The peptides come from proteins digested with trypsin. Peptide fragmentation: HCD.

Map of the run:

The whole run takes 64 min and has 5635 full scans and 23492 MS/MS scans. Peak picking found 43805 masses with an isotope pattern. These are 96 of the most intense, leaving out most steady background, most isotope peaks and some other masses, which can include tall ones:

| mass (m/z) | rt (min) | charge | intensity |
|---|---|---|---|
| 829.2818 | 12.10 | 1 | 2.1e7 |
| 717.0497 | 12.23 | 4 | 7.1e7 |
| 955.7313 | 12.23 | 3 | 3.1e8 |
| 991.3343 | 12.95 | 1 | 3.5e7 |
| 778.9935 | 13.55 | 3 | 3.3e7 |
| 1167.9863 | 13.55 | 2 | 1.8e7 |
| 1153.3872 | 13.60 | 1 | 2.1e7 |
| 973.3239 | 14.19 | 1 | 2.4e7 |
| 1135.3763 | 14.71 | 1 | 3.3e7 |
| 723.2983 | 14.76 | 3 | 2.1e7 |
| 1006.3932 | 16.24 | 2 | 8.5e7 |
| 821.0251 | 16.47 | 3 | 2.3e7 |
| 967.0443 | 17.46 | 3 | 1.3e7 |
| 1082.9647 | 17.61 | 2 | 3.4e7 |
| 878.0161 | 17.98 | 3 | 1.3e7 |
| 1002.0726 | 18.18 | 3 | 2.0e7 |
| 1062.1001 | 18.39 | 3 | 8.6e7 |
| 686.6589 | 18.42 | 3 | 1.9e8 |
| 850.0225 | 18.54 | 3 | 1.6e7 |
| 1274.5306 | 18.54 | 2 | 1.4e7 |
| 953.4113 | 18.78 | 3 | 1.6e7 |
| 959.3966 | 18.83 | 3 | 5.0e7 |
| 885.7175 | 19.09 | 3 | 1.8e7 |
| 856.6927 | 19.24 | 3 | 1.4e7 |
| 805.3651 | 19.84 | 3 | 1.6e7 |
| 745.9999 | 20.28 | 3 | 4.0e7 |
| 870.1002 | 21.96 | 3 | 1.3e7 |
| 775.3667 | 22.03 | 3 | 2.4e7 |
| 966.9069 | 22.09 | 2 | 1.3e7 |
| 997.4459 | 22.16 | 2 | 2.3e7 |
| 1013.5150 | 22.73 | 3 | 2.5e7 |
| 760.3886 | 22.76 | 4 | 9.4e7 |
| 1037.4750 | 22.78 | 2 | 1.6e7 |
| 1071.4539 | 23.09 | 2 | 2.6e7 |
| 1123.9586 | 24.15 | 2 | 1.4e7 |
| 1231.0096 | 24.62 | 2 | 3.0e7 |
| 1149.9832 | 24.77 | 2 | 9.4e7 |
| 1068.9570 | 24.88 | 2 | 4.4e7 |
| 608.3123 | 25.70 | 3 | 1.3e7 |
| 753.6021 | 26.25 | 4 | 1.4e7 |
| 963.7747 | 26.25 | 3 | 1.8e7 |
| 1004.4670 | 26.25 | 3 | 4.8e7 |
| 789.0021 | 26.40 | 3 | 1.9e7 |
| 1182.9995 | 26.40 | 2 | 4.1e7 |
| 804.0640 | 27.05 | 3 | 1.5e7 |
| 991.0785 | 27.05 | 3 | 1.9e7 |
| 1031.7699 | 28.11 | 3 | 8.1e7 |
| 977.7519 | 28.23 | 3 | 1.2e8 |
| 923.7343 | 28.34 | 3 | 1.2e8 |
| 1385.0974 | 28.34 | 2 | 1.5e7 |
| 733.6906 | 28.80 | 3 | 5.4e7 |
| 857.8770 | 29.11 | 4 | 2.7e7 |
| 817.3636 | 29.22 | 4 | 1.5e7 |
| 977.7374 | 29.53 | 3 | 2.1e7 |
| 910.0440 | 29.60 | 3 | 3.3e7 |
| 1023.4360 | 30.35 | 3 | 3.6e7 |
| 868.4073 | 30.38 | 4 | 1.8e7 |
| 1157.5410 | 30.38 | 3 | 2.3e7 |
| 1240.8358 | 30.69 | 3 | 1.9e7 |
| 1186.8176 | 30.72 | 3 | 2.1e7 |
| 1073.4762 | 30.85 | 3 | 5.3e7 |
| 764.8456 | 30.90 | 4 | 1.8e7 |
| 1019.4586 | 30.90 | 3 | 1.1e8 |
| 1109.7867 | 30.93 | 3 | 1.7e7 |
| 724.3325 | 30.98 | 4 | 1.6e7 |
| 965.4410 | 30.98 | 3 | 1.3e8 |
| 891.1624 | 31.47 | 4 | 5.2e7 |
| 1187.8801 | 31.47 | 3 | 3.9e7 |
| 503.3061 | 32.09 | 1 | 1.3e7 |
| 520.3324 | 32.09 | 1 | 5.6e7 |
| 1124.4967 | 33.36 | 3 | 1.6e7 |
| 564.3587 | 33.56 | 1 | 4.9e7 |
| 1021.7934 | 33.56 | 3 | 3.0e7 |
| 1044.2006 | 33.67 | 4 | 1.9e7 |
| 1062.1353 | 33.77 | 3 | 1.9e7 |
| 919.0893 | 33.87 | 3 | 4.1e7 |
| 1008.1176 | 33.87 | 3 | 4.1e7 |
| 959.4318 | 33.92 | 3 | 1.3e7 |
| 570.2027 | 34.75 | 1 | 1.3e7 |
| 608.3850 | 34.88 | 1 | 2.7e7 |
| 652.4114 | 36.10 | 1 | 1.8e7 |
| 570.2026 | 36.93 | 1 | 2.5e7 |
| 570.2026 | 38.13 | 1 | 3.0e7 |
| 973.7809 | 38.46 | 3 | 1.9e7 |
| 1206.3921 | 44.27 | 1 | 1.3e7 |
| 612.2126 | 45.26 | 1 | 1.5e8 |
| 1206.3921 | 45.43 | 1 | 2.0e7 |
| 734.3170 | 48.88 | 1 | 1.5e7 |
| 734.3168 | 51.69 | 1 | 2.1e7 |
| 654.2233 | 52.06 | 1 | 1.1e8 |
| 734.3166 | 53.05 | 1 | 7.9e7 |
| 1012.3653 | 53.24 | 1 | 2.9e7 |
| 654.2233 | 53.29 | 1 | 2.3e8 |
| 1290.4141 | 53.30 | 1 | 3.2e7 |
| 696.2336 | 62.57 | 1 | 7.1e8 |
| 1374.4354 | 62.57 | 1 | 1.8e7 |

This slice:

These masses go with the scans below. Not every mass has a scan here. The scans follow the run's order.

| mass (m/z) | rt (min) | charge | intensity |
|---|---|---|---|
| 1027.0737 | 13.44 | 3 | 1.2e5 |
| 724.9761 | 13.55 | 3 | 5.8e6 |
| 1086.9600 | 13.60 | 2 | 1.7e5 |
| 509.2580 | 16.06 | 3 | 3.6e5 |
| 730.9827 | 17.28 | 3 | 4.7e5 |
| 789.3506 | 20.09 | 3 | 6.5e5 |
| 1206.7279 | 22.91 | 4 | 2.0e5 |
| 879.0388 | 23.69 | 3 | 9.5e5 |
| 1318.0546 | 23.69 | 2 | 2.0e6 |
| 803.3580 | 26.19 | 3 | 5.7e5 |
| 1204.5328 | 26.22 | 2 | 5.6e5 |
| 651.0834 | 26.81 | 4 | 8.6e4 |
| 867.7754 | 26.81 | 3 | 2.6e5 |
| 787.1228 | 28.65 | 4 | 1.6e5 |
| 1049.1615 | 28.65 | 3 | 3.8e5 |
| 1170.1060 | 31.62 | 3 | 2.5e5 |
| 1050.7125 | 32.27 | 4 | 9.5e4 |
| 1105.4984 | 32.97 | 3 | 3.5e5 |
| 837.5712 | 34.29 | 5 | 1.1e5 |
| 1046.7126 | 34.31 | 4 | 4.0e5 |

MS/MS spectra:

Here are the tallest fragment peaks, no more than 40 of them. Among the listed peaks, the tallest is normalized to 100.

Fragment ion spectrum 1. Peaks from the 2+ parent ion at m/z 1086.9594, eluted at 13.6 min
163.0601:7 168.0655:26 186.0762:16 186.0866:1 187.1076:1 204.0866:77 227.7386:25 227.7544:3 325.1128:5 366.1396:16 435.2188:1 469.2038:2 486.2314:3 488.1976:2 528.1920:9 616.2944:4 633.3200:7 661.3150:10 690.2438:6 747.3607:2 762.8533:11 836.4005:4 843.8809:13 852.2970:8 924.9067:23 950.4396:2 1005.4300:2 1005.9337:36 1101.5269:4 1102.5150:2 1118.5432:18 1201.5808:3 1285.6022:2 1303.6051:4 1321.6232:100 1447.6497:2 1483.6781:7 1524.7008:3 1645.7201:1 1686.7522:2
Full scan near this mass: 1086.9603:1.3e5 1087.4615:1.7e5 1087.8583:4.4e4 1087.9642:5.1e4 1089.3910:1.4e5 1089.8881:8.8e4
Fragment matches: 1321.6232 Y1, 204.0866 ox HexNAc, 1005.9337 Y5(2+), 168.0655 ox HexNAc-2H2O, 924.9067 Y4(2+), 1118.5432 Y0, 366.1396 ox HexHexNAc, 186.0762 ox HexNAc-H2O, 843.8809 Y3(2+), 762.8533 Y2(2+), 661.3150 Y1(2+), 528.1920 ox Hex2HexNAc, 633.3200 y6, 616.2944 y6-17, 1524.7008 Y2, 486.2314 b5, 1686.7522 Y3, 469.2038 b5-17, 747.3607 y7, 435.2188 y4, 187.1076 b2, 186.0866 internal GQ
First choice: VSGQNPTSSN[Glycan:HexNAc2Hex4]K - 90%

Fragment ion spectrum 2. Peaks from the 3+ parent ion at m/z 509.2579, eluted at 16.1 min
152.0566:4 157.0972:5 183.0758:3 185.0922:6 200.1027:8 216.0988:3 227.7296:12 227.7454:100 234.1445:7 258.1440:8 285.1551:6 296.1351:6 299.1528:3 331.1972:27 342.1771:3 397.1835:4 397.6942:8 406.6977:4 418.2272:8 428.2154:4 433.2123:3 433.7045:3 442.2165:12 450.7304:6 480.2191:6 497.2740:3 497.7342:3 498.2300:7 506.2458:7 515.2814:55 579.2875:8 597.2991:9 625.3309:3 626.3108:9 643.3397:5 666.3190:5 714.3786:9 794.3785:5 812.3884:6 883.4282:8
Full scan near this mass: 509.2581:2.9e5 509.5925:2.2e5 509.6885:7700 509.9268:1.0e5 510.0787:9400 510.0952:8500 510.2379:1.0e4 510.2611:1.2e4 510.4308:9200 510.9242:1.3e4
Fragment matches: 515.2814 y5, 331.1972 y3, 442.2165 b9(2+), 626.3108 y6-17, 597.2991 b6, 714.3786 y7, 579.2875 b6-18, 418.2272 y4, 883.4282 b9, 258.1440 y5(2+), 397.6942 b8-18(2+), 200.1027 internal QA, 498.2300 b5, 234.1445 y2, 506.2458 b10(2+), 812.3884 b8, 185.0922 internal PS, 480.2191 b5-18, 296.1351 b3, 157.0972 y3-18(2+), 794.3785 b8-18, 666.3190 b7-18, 643.3397 y6, 406.6977 b8(2+), 397.1835 b4, 625.3309 y6-18, 433.7045 b9-17(2+), 497.7342 b10-17(2+), 216.0988 internal SQ, 497.2740 y5-18, 433.2123 b9-18(2+), 299.1528 b6(2+)
First choice: SAHTTVSQAQPSPSK - 99%

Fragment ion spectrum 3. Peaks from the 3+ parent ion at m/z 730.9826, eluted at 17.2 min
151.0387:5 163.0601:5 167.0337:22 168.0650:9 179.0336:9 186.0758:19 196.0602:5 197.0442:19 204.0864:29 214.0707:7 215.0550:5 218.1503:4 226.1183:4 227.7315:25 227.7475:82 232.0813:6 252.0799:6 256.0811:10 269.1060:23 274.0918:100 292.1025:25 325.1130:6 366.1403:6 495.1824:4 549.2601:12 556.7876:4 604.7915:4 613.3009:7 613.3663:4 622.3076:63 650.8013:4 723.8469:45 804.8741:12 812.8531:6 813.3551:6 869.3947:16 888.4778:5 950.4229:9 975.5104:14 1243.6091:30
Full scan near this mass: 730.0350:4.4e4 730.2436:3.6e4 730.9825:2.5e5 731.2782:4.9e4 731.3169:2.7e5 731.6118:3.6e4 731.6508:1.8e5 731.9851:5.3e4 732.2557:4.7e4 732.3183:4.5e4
Fragment matches: 274.0918 ox NeuAc-H2O, 622.3076 Y0(2+), 723.8469 Y1(2+), 1243.6091 Y0, 204.0864 ox HexNAc, 292.1025 ox NeuAc, 269.1060 b2, 186.0758 ox HexNAc-H2O, 975.5104 y10, 549.2601 b11(2+), 168.0650 ox HexNAc-2H2O, 366.1403 ox HexHexNAc, 888.4778 y9, 218.1503 y2, 613.3663 y6, 556.7876 y11(2+), 226.1183 internal PQ
First choice: MHSTSSPQAVAK + O-linked sugar of composition HexNAc1Hex1NeuAc2 (+947.323 Da) (site open) - 90%

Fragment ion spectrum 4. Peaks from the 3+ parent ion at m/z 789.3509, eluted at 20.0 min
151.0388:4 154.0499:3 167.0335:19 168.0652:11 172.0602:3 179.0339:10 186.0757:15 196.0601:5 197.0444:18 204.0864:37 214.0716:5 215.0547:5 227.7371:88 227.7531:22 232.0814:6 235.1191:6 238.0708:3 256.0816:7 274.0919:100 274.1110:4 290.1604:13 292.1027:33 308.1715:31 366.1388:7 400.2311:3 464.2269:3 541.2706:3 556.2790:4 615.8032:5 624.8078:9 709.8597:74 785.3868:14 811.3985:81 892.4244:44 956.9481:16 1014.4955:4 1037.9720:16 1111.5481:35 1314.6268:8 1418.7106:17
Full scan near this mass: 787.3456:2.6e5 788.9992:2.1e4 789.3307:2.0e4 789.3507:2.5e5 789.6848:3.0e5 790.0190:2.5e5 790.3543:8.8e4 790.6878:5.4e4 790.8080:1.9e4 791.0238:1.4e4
Fragment matches: nothing assigned
First choice: unidentified

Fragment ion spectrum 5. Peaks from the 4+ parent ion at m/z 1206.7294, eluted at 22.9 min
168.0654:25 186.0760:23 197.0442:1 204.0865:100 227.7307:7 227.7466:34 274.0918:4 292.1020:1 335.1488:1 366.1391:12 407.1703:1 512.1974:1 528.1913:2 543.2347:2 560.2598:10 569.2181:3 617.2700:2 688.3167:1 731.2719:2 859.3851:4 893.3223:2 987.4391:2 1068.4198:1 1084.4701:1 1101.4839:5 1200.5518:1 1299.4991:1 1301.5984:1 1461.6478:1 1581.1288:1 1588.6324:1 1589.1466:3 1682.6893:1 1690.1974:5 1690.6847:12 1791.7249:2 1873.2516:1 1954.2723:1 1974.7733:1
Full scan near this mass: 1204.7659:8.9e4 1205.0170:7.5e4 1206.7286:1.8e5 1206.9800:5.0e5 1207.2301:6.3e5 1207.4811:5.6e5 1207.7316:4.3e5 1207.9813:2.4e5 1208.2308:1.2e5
Fragment matches: 204.0865 ox HexNAc, 168.0654 ox HexNAc-2H2O, 186.0760 ox HexNAc-H2O, 366.1391 ox HexHexNAc, 560.2598 y4, 1101.4839 y9, 859.3851 y7, 1589.1466 Y0(2+) isotope, 528.1913 ox Hex2HexNAc, 617.2700 b5, 543.2347 y4-17, 1791.7249 Y2(2+), 987.4391 y8, 1301.5984 y11, 1588.6324 Y0(2+), 1200.5518 y10, 1068.4198 b9, 688.3167 y5, 1299.4991 b11, 512.1974 ox HexHexNAcFuc, 335.1488 y2
First choice: C[Carbamidomethyl]TQQVC[Carbamidomethyl]AGYC[Carbamidomethyl]ANNSTC[Carbamidomethyl]TVNQGNQPQC[Carbamidomethyl]R carrying about 1648 Da of N-glycan of unsettled composition - 90%

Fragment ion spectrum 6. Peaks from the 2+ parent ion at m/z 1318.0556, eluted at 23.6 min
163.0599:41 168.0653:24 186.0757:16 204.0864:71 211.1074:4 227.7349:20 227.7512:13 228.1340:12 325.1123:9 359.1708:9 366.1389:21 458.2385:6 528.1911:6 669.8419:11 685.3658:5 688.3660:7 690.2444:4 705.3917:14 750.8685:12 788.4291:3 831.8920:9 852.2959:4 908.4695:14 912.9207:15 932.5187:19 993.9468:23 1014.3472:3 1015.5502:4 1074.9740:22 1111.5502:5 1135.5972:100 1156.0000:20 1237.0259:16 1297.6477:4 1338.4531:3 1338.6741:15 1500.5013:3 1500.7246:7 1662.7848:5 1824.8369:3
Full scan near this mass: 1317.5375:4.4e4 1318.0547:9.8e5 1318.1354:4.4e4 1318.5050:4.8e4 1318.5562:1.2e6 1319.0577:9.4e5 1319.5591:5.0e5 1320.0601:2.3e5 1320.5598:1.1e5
Fragment matches: 1135.5972 Y1, 204.0864 ox HexNAc, 168.0653 ox HexNAc-2H2O, 366.1389 ox HexHexNAc, 932.5187 Y0, 186.0757 ox HexNAc-H2O, 912.9207 Y5(2+), 1338.6741 Y2, 705.3917 y6, 750.8685 Y3(2+), 228.1340 b2, 669.8419 Y2(2+), 359.1708 internal PFN, 831.8920 Y4(2+), 1500.7246 Y3, 688.3660 y6-17, 458.2385 internal PFNV, 528.1911 ox Hex2HexNAc, 685.3658 b6, 1662.7848 Y4, 211.1074 b2-17, 1824.8369 Y5
First choice: VQPFNVTK plus an N-glycan near 1703 Da; its composition is open - 90%

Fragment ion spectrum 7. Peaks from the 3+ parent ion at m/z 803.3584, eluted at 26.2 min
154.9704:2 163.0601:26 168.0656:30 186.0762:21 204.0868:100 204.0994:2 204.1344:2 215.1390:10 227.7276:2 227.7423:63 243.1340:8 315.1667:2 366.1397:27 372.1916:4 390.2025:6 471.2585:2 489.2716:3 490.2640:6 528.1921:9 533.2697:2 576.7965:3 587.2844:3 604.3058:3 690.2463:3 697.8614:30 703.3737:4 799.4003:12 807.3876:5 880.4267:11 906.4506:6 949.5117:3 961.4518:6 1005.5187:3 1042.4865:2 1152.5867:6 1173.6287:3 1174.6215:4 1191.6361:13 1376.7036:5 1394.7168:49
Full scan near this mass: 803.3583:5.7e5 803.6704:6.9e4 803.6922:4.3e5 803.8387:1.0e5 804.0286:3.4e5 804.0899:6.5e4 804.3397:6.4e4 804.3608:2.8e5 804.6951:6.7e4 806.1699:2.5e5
Fragment matches: 204.0868 ox HexNAc, 1394.7168 Y1, 697.8614 Y1(2+), 168.0656 ox HexNAc-2H2O, 366.1397 ox HexHexNAc, 186.0762 ox HexNAc-H2O, 1191.6361 Y0, 799.4003 Y2(2+), 880.4267 Y3(2+), 215.1390 a2, 528.1921 ox Hex2HexNAc, 243.1340 b2, 390.2025 b3, 490.2640 y5, 961.4518 Y4(2+), 703.3737 y7, 372.1916 b3-18, 587.2844 y6-17, 489.2716 b4, 949.5117 y9, 604.3058 y6, 204.1344 y2, 1042.4865 Y5(2+), 315.1667 y3-17, 533.2697 Y2(3+), 471.2585 b4-18
First choice: EIFVVNGTQGK carrying about 1216 Da of N-glycan of unsettled composition - 90%

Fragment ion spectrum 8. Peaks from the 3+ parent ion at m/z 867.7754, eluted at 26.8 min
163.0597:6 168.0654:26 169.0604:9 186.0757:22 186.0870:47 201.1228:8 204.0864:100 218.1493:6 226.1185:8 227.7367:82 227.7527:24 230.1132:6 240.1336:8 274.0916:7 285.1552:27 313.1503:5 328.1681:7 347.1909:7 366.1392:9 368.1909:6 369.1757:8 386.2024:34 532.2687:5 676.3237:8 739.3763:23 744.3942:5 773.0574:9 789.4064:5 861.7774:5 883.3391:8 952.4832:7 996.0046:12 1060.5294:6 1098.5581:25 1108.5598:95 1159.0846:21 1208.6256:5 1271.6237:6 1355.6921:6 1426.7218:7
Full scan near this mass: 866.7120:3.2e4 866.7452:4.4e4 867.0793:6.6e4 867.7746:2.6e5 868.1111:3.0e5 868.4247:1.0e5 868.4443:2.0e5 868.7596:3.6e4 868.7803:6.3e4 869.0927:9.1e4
Fragment matches: 1108.5598 y22(2+), 186.0870 b2, 386.2024 b4, 285.1552 b3, 1159.0846 y23(2+), 996.0046 y20(2+), 169.0604 b2-17, 773.0574 y23(3+), 201.1228 y2-17, 226.1185 internal PQ, 369.1757 b4-17, 676.3237 y7, 347.1909 y3, 952.4832 y19(2+), 218.1493 y2, 368.1909 b4-18, 313.1503 internal PQS, 789.4064 y8, 532.2687 y5, 861.7774 precursor-18(3+), 744.3942 y15(2+), 1208.6256 y24(2+)
First choice: ANVTPQSSSELRPTTTAALGSGQEAK - 90%

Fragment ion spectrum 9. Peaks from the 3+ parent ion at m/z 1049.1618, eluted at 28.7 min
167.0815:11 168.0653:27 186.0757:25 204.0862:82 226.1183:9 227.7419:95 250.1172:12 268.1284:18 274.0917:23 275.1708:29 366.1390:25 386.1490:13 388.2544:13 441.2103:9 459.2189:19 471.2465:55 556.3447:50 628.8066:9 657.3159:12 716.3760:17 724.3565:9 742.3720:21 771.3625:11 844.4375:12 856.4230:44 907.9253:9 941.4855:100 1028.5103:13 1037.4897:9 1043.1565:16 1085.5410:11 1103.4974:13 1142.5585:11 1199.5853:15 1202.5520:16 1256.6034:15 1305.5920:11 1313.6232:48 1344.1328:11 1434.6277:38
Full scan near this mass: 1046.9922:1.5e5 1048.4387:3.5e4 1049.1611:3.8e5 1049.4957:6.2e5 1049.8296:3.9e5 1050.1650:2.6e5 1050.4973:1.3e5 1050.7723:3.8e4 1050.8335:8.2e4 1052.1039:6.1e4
Fragment matches: 941.4855 y10, 471.2465 y10(2+), 556.3447 y6, 1313.6232 y16, 856.4230 y20(2+), 1434.6277 b16, 275.1708 y3, 742.3720 b8, 459.2189 b5, 716.3760 y7, 1202.5520 y28(2+), 1043.1565 precursor-18(3+), 1199.5853 y14, 1256.6034 y15, 386.1490 internal PGAC[Carbamidomethyl], 1028.5103 y11, 388.2544 y4, 844.4375 y9, 657.3159 y16(2+), 1142.5585 y13, 1085.5410 y12, 1344.1328 y31(2+), 1305.5920 b15, 628.8066 y15(2+), 724.3565 b8-18, 226.1183 b3-18, 441.2103 b5-18
First choice: AATQSPSVSSSSSGAEPSTLGGGGGSPGAC[Carbamidomethyl]PALGAK - 90%

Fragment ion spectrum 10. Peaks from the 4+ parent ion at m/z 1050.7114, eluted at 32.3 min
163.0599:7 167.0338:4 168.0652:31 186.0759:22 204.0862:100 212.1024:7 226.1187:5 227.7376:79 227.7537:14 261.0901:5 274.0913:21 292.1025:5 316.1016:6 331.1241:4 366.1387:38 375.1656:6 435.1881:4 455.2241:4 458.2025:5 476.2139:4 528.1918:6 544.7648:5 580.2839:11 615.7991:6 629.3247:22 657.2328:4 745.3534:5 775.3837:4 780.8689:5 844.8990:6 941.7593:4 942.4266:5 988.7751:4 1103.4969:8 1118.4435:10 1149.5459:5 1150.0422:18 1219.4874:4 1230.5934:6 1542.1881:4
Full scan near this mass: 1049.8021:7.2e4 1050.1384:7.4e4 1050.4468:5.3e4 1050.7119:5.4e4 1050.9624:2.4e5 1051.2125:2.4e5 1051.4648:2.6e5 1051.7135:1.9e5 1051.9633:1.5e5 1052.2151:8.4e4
Fragment matches: 580.2839 b11(2+), 1118.4435 y9, 1103.4969 b22(2+), 212.1024 b2, 844.8990 b17(2+), 615.7991 b12(2+), 1230.5934 b12, 544.7648 b10(2+), 780.8689 b16(2+), 745.3534 b15(2+), 261.0901 y2-18, 1219.4874 y10, 775.3837 b7
First choice: NPHVQQAAQNAAMGAAQGAM[Oxidation]NQPQTQYSATPNYTYSNEM - 90%

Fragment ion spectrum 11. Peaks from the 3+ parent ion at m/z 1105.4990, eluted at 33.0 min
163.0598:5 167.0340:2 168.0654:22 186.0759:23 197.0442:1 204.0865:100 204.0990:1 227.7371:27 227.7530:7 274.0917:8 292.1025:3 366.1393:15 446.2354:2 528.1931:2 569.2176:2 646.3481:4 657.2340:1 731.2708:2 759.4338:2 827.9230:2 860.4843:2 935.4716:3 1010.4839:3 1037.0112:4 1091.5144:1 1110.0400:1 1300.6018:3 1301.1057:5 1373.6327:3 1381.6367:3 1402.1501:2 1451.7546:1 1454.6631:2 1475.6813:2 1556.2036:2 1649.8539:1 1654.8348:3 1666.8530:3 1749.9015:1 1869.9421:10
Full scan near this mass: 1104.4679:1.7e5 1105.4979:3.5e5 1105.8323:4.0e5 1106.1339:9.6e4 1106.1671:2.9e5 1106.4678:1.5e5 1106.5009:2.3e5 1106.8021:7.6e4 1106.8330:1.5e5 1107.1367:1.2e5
Fragment matches: 204.0865 ox HexNAc, 186.0759 ox HexNAc-H2O, 168.0654 ox HexNAc-2H2O, 366.1393 ox HexHexNAc, 1869.9421 Y1, 646.3481 y6, 1037.0112 Y2(2+), 1666.8530 Y0, 935.4716 Y1(2+), 759.4338 y7, 860.4843 y8, 446.2354 y4, 528.1931 ox Hex2HexNAc, 1091.5144 b10-17, 1110.0400 Y2+Fuc(2+)
First choice: LSLSENYTLSINNAK carrying about 1648 Da of N-glycan of unsettled composition - 90%

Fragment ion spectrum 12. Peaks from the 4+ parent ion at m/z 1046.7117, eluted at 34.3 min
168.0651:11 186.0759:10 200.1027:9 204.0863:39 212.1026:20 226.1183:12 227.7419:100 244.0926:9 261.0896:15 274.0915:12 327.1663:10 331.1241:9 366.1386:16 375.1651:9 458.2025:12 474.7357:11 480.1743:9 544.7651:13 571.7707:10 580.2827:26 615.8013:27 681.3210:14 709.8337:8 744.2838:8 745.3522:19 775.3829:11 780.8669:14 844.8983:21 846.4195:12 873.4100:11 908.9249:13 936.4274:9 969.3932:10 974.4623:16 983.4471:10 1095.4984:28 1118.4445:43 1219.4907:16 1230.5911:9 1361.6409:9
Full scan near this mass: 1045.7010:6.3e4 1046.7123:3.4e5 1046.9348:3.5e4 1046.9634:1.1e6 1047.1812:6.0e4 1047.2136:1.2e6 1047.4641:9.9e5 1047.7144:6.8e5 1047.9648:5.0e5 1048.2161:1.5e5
Compared with scan 10, the neutral mass is about 16.00 Da lighter. Shared peaks include scan 10's b11(2+), b12, b12(2+), b15(2+), b16(2+), b17(2+), y9 and y10. Shifted by that mass, divided by the ion's charge: scan 10's b22(2+) to 1095.4984.
Fragment matches: 1118.4445 y9, 1095.4984 b22(2+), 615.8013 b12(2+), 580.2827 b11(2+), 844.8983 b17(2+), 212.1026 b2, 745.3522 b15(2+), 1219.4907 y10, 261.0896 y2-18, 780.8669 b16(2+), 681.3210 b13(2+), 908.9249 b19(2+), 544.7651 b10(2+), 226.1183 internal QP, 846.4195 b8, 873.4100 b18(2+), 775.3829 b7, 571.7707 b11-17(2+), 327.1663 internal PQT, 331.1241 internal SNE, 1230.5911 b12, 480.1743 y4, 375.1651 internal PNY, 1361.6409 b13, 244.0926 internal NE, 200.1027 internal QA, 709.8337 b14(2+), 744.2838 y6
First choice: NPHVQQAAQNAAMGAAQGAMNQPQTQYSATPNYTYSNEM - 99%

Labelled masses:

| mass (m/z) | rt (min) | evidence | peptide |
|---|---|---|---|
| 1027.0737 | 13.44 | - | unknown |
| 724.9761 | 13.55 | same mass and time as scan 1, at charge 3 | VSGQNPTSSN[Glycan:HexNAc2Hex4]K |
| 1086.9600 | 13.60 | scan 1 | VSGQNPTSSN[Glycan:HexNAc2Hex4]K |
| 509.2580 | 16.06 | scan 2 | SAHTTVSQAQPSPSK |
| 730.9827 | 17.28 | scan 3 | MHSTSSPQAVAK with O-linked sugar of composition HexNAc1Hex1NeuAc2 (+947.323 Da); the site is not settled |
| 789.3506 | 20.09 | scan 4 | unknown |
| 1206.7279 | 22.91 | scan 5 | C[Carbamidomethyl]TQQVC[Carbamidomethyl]AGYC[Carbamidomethyl]ANNSTC[Carbamidomethyl]TVNQGNQPQC[Carbamidomethyl]R, glycosylated (about 1648 Da of glycan, composition uncertain) |
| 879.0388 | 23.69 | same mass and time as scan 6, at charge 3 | VQPFNVTK carrying about 1703 Da of N-glycan of unsettled composition |
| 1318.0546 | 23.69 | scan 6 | VQPFNVTK plus an N-glycan near 1703 Da; its composition is open |
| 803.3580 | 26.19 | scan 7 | EIFVVNGTQGK, glycosylated (about 1216 Da of glycan, composition uncertain) |
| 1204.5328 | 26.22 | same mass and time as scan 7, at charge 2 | EIFVVNGTQGK, glycosylated (about 1216 Da of glycan, composition uncertain) |
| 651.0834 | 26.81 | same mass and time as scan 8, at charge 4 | ANVTPQSSSELRPTTTAALGSGQEAK |
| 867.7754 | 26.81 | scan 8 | ANVTPQSSSELRPTTTAALGSGQEAK |
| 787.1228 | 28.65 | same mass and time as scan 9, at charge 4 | AATQSPSVSSSSSGAEPSTLGGGGGSPGAC[Carbamidomethyl]PALGAK |
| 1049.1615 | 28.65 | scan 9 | AATQSPSVSSSSSGAEPSTLGGGGGSPGAC[Carbamidomethyl]PALGAK |
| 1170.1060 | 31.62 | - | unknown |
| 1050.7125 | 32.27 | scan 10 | NPHVQQAAQNAAMGAAQGAM[Oxidation]NQPQTQYSATPNYTYSNEM |
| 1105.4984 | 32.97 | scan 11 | LSLSENYTLSINNAK carrying about 1648 Da of N-glycan of unsettled composition |
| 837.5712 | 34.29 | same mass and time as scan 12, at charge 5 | NPHVQQAAQNAAMGAAQGAMNQPQTQYSATPNYTYSNEM |
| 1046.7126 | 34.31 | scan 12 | NPHVQQAAQNAAMGAAQGAMNQPQTQYSATPNYTYSNEM |